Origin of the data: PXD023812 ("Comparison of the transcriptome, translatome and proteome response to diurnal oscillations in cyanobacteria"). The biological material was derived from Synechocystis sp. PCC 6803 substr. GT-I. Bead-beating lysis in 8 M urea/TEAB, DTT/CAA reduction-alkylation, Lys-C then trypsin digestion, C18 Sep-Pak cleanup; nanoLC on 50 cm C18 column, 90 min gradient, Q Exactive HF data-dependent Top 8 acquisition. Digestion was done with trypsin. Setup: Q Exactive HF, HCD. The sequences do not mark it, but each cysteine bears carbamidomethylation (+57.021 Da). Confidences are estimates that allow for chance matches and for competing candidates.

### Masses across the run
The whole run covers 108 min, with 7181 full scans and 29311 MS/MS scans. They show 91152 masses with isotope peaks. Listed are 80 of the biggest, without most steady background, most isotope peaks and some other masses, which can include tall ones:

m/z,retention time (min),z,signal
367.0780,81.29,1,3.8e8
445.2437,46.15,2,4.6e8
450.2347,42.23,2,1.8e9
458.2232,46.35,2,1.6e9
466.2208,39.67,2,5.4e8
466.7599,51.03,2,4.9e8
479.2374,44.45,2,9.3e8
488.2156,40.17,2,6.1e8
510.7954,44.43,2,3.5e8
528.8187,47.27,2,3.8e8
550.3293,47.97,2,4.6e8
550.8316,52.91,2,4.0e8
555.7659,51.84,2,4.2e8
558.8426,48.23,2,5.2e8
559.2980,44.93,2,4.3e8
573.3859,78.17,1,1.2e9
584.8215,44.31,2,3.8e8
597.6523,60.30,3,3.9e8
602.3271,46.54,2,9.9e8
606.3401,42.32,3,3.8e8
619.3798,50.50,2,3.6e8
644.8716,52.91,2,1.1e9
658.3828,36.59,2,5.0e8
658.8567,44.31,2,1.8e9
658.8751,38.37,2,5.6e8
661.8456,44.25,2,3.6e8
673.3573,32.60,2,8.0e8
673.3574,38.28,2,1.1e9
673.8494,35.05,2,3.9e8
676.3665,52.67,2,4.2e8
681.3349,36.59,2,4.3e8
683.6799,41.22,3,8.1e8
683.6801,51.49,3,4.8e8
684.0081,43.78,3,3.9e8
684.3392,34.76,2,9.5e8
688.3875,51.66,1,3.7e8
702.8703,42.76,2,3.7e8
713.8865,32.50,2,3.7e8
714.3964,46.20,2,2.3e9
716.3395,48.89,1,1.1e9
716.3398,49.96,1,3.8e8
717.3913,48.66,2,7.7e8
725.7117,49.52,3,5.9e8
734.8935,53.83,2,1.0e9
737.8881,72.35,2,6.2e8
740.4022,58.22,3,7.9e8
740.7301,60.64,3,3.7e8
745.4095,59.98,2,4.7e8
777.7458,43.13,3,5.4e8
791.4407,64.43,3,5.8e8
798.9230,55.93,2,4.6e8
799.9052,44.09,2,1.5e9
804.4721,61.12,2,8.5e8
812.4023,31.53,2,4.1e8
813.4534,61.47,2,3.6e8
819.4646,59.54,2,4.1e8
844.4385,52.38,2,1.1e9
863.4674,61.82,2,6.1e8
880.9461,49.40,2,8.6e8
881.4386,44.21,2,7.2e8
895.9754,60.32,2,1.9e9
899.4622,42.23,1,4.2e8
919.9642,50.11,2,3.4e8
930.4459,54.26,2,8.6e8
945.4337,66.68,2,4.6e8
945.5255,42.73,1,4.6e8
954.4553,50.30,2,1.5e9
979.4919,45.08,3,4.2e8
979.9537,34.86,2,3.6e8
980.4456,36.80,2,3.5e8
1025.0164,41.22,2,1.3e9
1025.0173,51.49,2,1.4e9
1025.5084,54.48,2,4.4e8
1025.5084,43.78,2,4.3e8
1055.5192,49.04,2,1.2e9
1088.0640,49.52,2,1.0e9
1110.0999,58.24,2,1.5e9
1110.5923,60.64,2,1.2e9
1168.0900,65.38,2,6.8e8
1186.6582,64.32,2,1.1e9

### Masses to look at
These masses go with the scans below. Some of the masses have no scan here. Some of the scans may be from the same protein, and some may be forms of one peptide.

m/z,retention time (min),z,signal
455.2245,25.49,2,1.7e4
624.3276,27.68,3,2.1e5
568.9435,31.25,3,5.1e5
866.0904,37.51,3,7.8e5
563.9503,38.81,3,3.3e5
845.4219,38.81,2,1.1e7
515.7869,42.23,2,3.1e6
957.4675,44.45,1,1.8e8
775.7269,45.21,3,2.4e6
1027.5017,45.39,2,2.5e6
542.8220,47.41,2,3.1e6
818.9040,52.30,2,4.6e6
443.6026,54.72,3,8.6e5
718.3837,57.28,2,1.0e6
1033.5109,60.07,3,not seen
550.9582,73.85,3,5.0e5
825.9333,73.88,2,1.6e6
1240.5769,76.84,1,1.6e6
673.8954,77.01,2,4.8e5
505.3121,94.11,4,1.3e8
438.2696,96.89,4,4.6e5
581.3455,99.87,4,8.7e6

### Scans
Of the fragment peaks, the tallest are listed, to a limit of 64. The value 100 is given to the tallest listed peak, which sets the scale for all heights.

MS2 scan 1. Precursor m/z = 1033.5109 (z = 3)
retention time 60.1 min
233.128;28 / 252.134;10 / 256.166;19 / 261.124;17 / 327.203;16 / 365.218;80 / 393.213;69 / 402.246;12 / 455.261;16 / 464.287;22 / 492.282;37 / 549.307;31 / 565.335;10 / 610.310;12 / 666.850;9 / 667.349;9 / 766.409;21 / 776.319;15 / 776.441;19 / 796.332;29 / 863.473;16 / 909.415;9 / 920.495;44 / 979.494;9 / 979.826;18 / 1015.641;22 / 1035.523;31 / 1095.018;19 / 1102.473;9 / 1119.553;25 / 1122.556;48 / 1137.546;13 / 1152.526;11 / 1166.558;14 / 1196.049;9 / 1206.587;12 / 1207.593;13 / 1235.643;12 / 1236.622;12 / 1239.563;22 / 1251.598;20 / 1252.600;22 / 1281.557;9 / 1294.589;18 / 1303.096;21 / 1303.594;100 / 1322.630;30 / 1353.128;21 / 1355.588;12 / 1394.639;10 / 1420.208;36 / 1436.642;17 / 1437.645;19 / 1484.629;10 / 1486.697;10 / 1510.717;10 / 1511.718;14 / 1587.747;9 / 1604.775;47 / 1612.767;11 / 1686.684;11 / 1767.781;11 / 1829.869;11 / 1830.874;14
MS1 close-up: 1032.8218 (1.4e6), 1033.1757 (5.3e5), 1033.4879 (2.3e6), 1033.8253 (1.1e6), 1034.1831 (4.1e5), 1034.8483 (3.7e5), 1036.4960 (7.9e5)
Top hit: GVVAQPDVPSGPLIACVDDSPLICQTMEK via the M+2 peak, 0.90
Peak annotations: 256.166 b3 | 327.203 b4 | 455.261 b5 | 565.335 int PSGPLI | 766.409 b8 | 796.332 y6 | 909.415 y7 | 1119.553 y9 | 1206.587 y10 | 1207.593 y10 13C | 1303.594 y11-H2O | 1436.642 y12 | 1437.645 y12 13C

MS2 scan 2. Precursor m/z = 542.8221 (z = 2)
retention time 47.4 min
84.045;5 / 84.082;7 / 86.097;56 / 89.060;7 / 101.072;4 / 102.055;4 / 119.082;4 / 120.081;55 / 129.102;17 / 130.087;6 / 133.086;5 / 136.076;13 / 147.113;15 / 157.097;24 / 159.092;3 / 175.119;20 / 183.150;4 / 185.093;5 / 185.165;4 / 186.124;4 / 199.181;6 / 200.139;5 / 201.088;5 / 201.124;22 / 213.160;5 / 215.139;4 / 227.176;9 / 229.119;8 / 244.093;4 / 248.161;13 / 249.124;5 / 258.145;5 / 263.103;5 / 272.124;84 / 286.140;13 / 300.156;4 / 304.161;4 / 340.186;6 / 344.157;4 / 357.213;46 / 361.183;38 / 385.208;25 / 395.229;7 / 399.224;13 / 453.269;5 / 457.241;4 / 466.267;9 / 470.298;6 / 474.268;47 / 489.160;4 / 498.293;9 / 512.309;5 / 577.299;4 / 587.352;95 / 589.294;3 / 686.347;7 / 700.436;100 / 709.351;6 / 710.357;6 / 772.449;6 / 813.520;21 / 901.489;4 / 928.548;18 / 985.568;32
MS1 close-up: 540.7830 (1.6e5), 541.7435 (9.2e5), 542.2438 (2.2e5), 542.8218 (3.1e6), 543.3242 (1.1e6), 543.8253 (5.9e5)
Top hit: VGDIILLGER, 0.99
Peak annotations: 84.045 immonium E-H2O | 86.097 immonium L/I | 102.055 immonium E | 129.102 a2 | 157.097 b2 | 175.119 y1 | 199.181 int II-CO | 201.124 int DI-CO | 227.176 int II | 229.119 int DI | 272.124 b3 | 286.140 int GDI | 300.156 int LGE | 304.161 y2 | 344.157 y3-NH3 | 357.213 a4 | 361.183 y3 | 385.208 b4 | 399.224 int GDII | 457.241 y4-NH3 | 470.298 a5 | 474.268 y4 | 498.293 b5 | 587.352 y5 | 700.436 y6 | 813.520 y7 | 928.548 y8 | 985.568 y9

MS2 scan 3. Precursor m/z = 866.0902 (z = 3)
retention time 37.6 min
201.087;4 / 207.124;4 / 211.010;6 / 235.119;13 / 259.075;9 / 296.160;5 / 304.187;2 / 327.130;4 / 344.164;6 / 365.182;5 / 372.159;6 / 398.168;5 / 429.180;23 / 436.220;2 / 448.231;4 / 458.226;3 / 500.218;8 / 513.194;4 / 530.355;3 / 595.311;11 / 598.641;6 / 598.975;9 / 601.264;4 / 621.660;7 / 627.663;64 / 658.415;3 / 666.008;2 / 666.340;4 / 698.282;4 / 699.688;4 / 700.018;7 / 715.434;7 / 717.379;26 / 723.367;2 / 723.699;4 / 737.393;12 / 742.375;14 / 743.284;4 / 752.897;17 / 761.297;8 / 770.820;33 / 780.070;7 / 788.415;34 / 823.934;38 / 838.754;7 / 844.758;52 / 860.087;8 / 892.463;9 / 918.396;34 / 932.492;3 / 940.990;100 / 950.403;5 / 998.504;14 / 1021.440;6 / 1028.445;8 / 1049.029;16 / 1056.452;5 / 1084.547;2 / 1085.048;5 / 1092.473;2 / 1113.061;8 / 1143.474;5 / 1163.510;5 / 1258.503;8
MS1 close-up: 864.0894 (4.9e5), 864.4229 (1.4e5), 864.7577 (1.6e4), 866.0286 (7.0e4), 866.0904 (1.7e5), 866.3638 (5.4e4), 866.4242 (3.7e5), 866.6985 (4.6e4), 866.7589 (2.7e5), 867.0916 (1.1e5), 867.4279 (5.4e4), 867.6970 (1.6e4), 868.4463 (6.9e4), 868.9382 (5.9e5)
Top hit: [Gln->pyro-Glu]-QM[Oxidation]IGATDPHAAAPGTIRGDYGVSVGR, 0.90
Peak annotations: 207.124 int PH-CO | 235.119 int PH | 259.075 b2 | 344.164 a3 | 365.182 b4-CH4SO | 372.159 b3 | 429.180 b4 | 436.220 b5-CH4SO | 448.231 int PHAAA | 500.218 b5 | 601.264 b6 | 698.282 b7-H2O | 717.379 y14 2+ | 737.393 y7 | 742.375 y23 3+ | 752.897 y15 2+ | 780.070 y24 3+ | 788.415 y16 2+ | 823.934 y17 2+ | 844.758 parent-CH4SO 3+ | 860.087 parent-H2O 3+ | 892.463 y18 2+ | 940.990 y19 2+ | 950.403 b9 | 998.504 y20 2+ | 1021.440 b10 | 1049.029 y21 2+ | 1084.547 y22 2+ | 1092.473 b11 | 1113.061 y23 2+ | 1163.510 b12

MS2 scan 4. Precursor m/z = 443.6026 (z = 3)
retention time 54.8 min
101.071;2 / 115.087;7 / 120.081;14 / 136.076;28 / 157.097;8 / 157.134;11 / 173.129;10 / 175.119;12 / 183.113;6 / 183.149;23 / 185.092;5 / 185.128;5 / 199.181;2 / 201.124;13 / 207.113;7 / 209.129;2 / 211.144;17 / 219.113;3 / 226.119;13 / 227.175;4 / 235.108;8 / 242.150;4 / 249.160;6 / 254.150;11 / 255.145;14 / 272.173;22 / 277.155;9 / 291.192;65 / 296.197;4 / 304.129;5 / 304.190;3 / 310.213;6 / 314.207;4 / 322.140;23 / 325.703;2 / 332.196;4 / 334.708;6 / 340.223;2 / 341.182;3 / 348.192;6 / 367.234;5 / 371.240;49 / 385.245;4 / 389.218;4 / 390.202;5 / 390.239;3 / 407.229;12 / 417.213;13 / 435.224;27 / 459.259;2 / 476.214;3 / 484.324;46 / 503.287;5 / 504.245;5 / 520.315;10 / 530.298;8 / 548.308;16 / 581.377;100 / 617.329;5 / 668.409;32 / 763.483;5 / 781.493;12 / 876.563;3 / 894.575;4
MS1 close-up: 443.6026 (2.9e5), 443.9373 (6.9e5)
Top hit: LSAYLLSPIVPR, 0.99
Peak annotations: 136.076 immonium Y | 157.097 int SP-CO | 173.129 a2 | 175.119 y1 | 183.113 b2-H2O | 183.149 int PI-CO | 185.092 int SP | 199.181 int LL-CO | 201.124 b2 | 207.113 int AY-CO | 211.144 int PI | 227.175 int LL | 235.108 int AY | 249.160 int YL-CO | 254.150 b3-H2O | 255.145 y2-NH3 | 272.173 y2 | 277.155 int YL | 291.192 y5 2+ | 296.197 int LLS-H2O | 304.129 int SAY-H2O | 310.213 int PIV | 314.207 int LLS | 322.140 int SAY | 325.703 y6-H2O 2+ | 334.708 y6 2+ | 348.192 int AYL | 371.240 y3 | 390.239 int YLL | 407.229 a4 | 417.213 b4-H2O | 435.224 b4 | 484.324 y4 | 520.315 y9-H2O 2+ | 530.298 b5-H2O | 548.308 b5 | 581.377 y5 | 668.409 y6 | 763.483 y7-H2O | 781.493 y7 | 876.563 y8-H2O | 894.575 y8

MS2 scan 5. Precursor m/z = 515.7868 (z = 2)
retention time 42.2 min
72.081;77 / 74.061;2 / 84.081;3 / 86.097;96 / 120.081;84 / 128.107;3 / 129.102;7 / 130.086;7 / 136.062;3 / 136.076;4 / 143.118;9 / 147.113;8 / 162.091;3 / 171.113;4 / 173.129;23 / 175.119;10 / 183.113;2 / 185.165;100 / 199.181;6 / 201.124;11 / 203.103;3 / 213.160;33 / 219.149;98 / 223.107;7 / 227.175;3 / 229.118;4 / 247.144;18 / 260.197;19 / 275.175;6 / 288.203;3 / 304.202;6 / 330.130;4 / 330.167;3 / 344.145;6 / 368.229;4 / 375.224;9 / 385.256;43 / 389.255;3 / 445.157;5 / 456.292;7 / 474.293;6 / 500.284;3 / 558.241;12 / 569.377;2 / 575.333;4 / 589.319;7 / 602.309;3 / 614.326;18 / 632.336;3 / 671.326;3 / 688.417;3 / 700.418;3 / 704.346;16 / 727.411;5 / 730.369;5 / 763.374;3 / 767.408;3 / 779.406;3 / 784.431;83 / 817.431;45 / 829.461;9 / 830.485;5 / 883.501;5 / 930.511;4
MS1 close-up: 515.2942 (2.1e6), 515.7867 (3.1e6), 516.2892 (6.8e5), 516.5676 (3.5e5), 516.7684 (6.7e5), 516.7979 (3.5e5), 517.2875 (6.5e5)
Top hit: FVGINDPLR, 0.99
Peak annotations: 72.081 immonium V | 86.097 immonium L/I | 120.081 immonium F | 143.118 int GI-CO | 171.113 int GI | 175.119 y1 | 219.149 a2 | 247.144 b2 | 288.203 y2 | 368.229 y3-NH3 | 385.256 y3 | 500.284 y4 | 614.326 y5 | 727.411 y6 | 767.408 y7-NH3 | 784.431 y7 | 883.501 y8

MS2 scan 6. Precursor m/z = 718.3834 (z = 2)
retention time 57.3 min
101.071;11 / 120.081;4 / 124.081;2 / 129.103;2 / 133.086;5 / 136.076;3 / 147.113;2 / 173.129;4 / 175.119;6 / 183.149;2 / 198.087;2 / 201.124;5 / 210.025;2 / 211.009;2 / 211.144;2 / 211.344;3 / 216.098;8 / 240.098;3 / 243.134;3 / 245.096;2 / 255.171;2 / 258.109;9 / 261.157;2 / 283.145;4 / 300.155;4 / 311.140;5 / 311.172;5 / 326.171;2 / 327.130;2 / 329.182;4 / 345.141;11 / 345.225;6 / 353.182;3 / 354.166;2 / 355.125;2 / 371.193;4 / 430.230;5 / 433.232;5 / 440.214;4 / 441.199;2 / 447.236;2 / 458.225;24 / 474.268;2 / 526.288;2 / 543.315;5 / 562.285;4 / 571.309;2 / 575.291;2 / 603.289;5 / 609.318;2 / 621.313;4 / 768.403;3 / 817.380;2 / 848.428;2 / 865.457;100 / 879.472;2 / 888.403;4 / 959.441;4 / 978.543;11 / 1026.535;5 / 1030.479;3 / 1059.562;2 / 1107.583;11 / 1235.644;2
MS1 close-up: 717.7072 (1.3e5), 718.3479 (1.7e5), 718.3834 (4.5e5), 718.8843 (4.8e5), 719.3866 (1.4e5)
Top hit: LSQEIPFFEGLR, 0.99
Peak annotations: 101.071 immonium Q | 120.081 immonium F | 173.129 a2 | 175.119 y1 | 183.149 int IP-CO | 198.087 int SQ-H2O | 201.124 b2 | 211.144 int IP | 216.098 int SQ | 240.098 int QE-H2O | 243.134 int EI | 258.109 int QE | 300.155 int EGL | 311.172 b3-H2O | 327.130 int SQE-H2O | 329.182 b3 | 345.141 int SQE | 345.225 y3 | 353.182 int QEI-H2O | 371.193 int QEI | 430.230 a4 | 433.232 y7 2+ | 440.214 b4-H2O | 441.199 b4-NH3 | 458.225 b4 | 474.268 y4 | 543.315 a5 | 571.309 b5 | 609.318 y10-H2O 2+ | 768.403 y6 | 848.428 y7-NH3 | 865.457 y7 | 978.543 y8 | 1107.583 y9 | 1235.644 y10

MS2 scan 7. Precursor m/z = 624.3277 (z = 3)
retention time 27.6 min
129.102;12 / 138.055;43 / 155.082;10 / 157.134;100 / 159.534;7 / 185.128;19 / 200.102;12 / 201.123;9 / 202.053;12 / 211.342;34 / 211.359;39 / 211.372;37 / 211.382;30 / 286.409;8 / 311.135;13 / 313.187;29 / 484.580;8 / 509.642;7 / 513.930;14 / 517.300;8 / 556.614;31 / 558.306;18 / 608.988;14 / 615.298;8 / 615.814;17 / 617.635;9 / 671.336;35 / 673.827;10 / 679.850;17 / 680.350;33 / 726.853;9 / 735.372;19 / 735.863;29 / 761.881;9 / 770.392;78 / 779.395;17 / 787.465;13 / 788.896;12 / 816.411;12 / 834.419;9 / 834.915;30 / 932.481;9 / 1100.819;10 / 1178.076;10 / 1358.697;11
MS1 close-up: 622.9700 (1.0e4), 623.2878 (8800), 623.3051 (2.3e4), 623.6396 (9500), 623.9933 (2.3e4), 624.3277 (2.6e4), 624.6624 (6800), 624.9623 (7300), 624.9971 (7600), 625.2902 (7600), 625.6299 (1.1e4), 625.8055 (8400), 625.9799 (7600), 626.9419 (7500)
Top hit: unidentified

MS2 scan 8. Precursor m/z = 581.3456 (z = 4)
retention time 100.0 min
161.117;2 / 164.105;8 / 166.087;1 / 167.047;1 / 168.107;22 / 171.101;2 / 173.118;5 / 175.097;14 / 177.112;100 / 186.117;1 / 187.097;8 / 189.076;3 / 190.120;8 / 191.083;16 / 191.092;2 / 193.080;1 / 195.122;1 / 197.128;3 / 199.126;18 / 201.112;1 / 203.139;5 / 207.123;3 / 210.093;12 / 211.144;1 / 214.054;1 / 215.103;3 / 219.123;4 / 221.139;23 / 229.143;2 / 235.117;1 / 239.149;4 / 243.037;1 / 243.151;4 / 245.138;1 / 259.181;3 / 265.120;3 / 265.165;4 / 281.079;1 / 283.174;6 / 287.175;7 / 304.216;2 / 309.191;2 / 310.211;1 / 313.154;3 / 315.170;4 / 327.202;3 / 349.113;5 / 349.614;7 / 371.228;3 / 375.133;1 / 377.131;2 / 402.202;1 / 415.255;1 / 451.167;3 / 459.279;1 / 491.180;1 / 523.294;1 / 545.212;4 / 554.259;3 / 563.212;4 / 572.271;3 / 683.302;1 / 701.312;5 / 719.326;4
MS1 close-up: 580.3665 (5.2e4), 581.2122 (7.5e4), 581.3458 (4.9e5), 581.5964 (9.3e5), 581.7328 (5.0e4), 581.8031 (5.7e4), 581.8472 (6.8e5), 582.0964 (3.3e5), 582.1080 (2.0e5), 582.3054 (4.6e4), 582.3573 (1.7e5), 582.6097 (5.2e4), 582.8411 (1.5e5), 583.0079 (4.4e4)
Top hit: not identified

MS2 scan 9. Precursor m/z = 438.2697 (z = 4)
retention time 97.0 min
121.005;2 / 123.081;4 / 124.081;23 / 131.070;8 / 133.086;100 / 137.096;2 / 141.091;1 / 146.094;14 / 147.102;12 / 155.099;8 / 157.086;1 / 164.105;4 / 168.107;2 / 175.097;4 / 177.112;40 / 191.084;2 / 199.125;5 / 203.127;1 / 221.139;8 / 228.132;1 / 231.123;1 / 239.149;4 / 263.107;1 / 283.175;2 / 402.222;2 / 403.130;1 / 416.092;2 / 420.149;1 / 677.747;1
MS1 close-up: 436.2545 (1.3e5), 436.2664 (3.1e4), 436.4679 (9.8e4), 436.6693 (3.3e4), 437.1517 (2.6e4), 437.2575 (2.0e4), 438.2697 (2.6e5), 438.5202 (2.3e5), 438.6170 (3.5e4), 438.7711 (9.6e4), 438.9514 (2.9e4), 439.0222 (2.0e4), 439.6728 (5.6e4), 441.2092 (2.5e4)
Top hit: no confident match

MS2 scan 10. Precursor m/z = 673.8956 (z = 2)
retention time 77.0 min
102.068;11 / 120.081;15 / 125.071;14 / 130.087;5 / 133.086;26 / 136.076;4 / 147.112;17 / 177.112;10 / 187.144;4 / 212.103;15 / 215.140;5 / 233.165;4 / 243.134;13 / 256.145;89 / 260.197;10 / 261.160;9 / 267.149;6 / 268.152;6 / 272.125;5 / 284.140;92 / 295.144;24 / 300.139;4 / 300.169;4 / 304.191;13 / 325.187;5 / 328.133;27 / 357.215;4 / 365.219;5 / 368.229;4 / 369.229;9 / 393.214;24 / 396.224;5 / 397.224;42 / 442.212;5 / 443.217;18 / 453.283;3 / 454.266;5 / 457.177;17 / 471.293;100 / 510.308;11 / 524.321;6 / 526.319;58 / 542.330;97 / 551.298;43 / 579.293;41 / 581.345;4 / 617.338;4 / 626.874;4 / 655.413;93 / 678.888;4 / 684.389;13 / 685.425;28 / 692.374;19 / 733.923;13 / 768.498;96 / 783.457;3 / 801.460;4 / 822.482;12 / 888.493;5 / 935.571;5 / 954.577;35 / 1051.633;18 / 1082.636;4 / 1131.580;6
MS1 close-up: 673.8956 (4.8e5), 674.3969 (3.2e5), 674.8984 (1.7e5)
Top hit: [Gln->pyro-Glu]-QALPWLLAPNLK, 0.99
Peak annotations: 130.087 y1-NH3 | 147.112 y1 | 212.103 int PN | 256.145 int PW-CO | 260.197 y2 | 284.140 int PW | 300.169 int WL | 325.187 int PNL | 357.215 y3-NH3 | 365.219 a4 | 393.214 b4 | 396.224 int LAPN | 397.224 int LPW | 453.283 y4-H2O | 454.266 y4-NH3 | 471.293 y4 | 510.308 int LPWL | 526.319 y9 2+ | 542.330 y5 | 551.298 a5 | 579.293 b5 | 581.345 int PWLLA | 655.413 y6 | 692.374 b6 | 768.498 y7 | 954.577 y8 | 1051.633 y9

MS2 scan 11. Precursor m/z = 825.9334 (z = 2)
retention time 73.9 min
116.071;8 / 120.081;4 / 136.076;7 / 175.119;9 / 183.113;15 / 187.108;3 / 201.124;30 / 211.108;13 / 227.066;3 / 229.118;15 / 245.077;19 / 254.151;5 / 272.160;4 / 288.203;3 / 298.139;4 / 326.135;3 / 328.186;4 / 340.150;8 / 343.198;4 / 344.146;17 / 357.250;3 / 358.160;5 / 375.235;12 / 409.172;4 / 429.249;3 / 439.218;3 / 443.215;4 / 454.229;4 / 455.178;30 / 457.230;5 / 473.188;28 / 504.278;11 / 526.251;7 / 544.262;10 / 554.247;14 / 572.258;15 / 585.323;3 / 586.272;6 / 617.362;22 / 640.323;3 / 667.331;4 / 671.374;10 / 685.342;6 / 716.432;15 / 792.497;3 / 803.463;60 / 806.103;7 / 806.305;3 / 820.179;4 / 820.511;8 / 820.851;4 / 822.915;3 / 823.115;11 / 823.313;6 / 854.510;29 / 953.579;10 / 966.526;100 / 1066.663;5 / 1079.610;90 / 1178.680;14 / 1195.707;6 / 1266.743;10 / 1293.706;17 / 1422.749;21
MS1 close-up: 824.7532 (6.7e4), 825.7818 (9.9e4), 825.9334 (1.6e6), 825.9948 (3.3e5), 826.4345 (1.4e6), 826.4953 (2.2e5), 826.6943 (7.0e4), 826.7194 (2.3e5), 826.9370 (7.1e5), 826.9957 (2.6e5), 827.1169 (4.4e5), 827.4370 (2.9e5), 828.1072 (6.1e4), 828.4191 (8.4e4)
Top hit: EVEDVLYSVLESIR, 0.99
Peak annotations: 136.076 immonium Y | 175.119 y1 | 187.108 int SV | 201.124 a2 | 211.108 b2-H2O | 227.066 int ED-H2O | 229.118 b2 | 245.077 int ED | 288.203 y2 | 326.135 int VED-H2O | 328.186 int DVL | 340.150 b3-H2O | 344.146 int VED | 358.160 b3 | 375.235 y3 | 443.215 int VEDV | 455.178 b4-H2O | 457.230 int EDVL | 473.188 b4 | 504.278 y4 | 544.262 a5 | 554.247 b5-H2O | 572.258 b5 | 617.362 y5 | 667.331 b6-H2O | 685.342 b6 | 716.432 y6 | 803.463 y7 | 966.526 y8 | 1079.610 y9 | 1178.680 y10 | 1293.706 y11 | 1422.749 y12
Apparently also in the isolation window: ISAIAELVPVLEAVAR, charge 2, m/z 825.99; its peaks: 272.160 b3 | 585.323 b6 | 854.510 y8 | 953.579 y9 | 1066.663 y10 | 1195.707 y11 | 1266.743 y12

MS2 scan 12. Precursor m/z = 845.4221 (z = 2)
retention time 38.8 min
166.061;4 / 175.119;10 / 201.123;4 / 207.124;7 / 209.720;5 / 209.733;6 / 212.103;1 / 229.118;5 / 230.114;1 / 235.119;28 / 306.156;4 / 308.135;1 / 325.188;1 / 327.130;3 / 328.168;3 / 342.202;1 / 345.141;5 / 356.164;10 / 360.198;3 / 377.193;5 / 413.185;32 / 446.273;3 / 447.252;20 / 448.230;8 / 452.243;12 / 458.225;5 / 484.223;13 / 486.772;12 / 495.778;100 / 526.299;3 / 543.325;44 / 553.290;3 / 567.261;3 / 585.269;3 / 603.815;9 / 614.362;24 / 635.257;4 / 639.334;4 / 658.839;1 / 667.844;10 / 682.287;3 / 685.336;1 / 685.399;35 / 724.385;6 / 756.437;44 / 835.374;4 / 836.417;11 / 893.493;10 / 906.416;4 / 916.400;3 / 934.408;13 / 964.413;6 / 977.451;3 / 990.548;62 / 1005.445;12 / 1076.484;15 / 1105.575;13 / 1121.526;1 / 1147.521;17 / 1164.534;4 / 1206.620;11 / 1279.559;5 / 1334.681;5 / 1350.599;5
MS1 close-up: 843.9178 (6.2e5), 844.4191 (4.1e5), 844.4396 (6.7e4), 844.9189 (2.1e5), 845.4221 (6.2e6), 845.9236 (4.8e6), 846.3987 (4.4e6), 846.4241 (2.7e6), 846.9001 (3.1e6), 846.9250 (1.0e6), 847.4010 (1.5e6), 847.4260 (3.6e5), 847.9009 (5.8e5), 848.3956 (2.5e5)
Top hit: [Gln->pyro-Glu]-QMIGATDPHAAAPGTIR, 0.99
Peak annotations: 175.119 y1 | 207.124 int PH-CO | 212.103 int GAT-H2O | 230.114 int GAT | 235.119 int PH | 306.156 int PHA | 328.168 a3 | 345.141 int GATD | 356.164 b3 | 377.193 int PHAA | 413.185 b4 | 446.273 y4 | 447.252 y9 2+ | 448.230 int PHAAA | 484.223 b5 | 486.772 y10-H2O 2+ | 495.778 y10 2+ | 526.299 y5-NH3 | 543.325 y5 | 553.290 y11 2+ | 567.261 b6-H2O | 585.269 b6 | 603.815 y12 2+ | 614.362 y6 | 639.334 y13 2+ | 658.839 y14-H2O 2+ | 667.844 y14 2+ | 682.287 b7-H2O | 685.399 y7 | 724.385 y15 2+ | 756.437 y8 | 836.417 parent-H2O 2+ | 893.493 y9 | 906.416 a9 | 916.400 b9-H2O | 934.408 b9 | 977.451 a10 | 990.548 y10 | 1005.445 b10 | 1076.484 b11 | 1105.575 y11 | 1147.521 b12 | 1206.620 y12 | 1334.681 y14

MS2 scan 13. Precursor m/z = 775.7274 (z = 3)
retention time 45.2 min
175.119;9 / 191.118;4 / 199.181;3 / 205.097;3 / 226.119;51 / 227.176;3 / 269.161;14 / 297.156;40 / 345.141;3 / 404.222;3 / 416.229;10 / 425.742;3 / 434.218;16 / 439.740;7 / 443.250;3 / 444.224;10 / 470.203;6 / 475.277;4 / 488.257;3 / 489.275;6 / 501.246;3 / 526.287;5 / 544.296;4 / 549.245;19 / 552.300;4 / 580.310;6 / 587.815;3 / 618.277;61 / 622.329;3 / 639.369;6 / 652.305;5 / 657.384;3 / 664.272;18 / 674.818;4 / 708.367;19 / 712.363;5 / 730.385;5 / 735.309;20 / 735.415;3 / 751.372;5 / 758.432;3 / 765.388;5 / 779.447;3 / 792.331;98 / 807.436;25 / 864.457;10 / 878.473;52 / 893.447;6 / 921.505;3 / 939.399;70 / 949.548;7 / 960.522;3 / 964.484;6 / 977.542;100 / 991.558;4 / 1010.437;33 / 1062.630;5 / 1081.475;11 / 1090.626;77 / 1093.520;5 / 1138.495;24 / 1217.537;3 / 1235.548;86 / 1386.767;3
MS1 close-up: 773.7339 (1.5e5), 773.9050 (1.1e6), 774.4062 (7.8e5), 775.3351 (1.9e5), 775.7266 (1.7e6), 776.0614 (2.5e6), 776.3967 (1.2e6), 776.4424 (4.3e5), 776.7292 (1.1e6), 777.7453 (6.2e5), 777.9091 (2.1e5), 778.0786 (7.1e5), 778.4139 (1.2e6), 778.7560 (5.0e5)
Top hit: LLESHQVAVIPGAAFGADDCVR, 0.99
Peak annotations: 175.119 y1 | 199.181 a2 | 205.097 int FG | 226.119 int PGA | 227.176 b2 | 297.156 int PGAA | 404.222 b7 2+ | 434.218 y3 | 439.740 b8 2+ | 443.250 b4 | 444.224 int PGAAF | 470.203 y8 2+ | 489.275 b9 2+ | 501.246 int PGAAFG | 549.245 y4 | 580.310 b5 | 618.277 y12 2+ | 664.272 y5 | 674.818 y13 2+ | 708.367 b6 | 735.309 y6 | 779.447 a7 | 792.331 y7 | 807.436 b7 | 878.473 b8 | 939.399 y8 | 949.548 a9 | 960.522 b9-NH3 | 977.542 b9 | 1010.437 y9 | 1062.630 a10 | 1081.475 y10 | 1090.626 b10 | 1138.495 y11 | 1217.537 y12-H2O | 1235.548 y12 | 1386.767 b14

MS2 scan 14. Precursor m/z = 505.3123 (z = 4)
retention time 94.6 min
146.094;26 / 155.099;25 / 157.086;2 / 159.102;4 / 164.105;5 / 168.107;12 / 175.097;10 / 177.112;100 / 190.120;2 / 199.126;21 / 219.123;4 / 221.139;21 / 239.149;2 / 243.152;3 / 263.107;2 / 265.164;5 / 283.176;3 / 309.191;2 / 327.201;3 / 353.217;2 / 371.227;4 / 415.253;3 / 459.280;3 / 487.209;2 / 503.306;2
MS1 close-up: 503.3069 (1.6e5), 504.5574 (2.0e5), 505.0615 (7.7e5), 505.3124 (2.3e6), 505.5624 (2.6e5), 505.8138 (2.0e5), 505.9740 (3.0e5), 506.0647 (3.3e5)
Top hit: unknown

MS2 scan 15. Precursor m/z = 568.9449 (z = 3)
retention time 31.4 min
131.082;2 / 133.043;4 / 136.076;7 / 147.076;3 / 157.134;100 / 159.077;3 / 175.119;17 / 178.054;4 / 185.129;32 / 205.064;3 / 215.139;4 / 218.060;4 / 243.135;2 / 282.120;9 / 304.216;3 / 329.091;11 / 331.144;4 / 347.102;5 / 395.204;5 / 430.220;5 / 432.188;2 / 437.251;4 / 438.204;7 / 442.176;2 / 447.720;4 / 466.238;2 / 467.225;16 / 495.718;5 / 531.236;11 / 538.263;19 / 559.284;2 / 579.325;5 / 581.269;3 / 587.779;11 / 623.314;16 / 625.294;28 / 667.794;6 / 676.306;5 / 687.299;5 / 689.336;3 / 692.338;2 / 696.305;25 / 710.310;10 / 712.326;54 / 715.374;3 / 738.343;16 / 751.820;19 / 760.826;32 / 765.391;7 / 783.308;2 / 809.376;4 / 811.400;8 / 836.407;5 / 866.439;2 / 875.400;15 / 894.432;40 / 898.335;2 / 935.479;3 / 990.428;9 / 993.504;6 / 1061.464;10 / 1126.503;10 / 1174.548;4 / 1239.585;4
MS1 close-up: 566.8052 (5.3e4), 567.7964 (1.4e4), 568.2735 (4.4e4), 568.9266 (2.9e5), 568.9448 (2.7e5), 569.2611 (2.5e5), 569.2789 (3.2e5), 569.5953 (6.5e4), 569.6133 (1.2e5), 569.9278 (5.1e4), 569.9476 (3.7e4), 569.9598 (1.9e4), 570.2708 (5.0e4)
Top hit: ALGSHLGEEVSSAYER, 0.99
Peak annotations: 131.082 int SA-CO | 136.076 immonium Y | 157.134 a2 | 159.077 int SA | 175.119 y1 | 185.129 b2 | 282.120 int GSH | 395.204 int LGSH | 447.720 b9 2+ | 466.238 b5 | 467.225 y3 | 538.263 y4 | 579.325 b6 | 625.294 y5 | 692.338 b14-H2O 2+ | 712.326 y6 | 765.391 b8 | 811.400 y7 | 866.439 a9 | 894.432 b9 | 993.504 b10 | 1126.503 y10 | 1239.585 y11

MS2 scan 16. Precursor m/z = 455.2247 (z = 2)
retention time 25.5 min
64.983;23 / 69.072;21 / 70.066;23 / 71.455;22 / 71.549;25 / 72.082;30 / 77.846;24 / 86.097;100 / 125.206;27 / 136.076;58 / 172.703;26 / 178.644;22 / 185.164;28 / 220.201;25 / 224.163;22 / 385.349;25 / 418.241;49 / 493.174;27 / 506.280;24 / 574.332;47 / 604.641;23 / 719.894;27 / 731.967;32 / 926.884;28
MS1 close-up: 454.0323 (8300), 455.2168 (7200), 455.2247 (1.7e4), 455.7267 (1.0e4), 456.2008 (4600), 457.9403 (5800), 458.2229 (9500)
Top hit: GDYGVSVGR, 0.90
Peak annotations: 72.082 immonium V | 136.076 immonium Y | 418.241 y4 | 574.332 y6

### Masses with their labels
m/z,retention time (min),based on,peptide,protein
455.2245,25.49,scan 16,GDYGVSVGR,ndk
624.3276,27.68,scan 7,no label,-
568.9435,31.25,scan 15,ALGSHLGEEVSSAYER,metG
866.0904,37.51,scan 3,[Gln->pyro-Glu]-QM[Oxidation]IGATDPHAAAPGTIRGDYGVSVGR,ndk
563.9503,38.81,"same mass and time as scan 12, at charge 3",[Gln->pyro-Glu]-QMIGATDPHAAAPGTIR,ndk
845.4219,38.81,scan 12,[Gln->pyro-Glu]-QMIGATDPHAAAPGTIR,ndk
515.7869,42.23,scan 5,FVGINDPLR,PatA subfamily (Q55448)
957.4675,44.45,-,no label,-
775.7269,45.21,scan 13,LLESHQVAVIPGAAFGADDCVR,aspC
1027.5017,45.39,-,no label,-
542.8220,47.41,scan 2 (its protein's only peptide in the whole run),VGDIILLGER,Sll1252 protein (P74082) (rests on one peptide)
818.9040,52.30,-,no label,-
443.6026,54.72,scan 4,LSAYLLSPIVPR,metG
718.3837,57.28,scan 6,LSQEIPFFEGLR,Catabolite gene activator protein (P74171)
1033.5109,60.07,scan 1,GVVAQPDVPSGPLIACVDDSPLICQTMEK via the M+2 peak,PatA subfamily (Q55448)
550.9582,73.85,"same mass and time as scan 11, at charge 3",EVEDVLYSVLESIR,metG
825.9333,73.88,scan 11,EVEDVLYSVLESIR,metG
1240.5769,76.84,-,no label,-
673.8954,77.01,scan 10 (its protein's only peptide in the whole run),[Gln->pyro-Glu]-QALPWLLAPNLK,trmJ (rests on one peptide)
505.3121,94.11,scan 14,no label,-
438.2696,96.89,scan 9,no label,-
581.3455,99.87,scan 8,no label,-

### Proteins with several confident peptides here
- Scans 1 and 5: 2 peptides of PatA subfamily (sll0038, Q55448). These scans cover residues 265-293 and 302-310 of its 402 residues.
- Scans 3, 12 and 16: 3 peptides of Nucleoside diphosphate kinase (ndk, P74494). These scans cover residues 86-111 of its 149 residues.
- Scans 4, 11 and 15: 3 peptides of Methionine--tRNA ligase (metG, Q55729). These scans cover residues 396-411 and 448-473 of its 532 residues.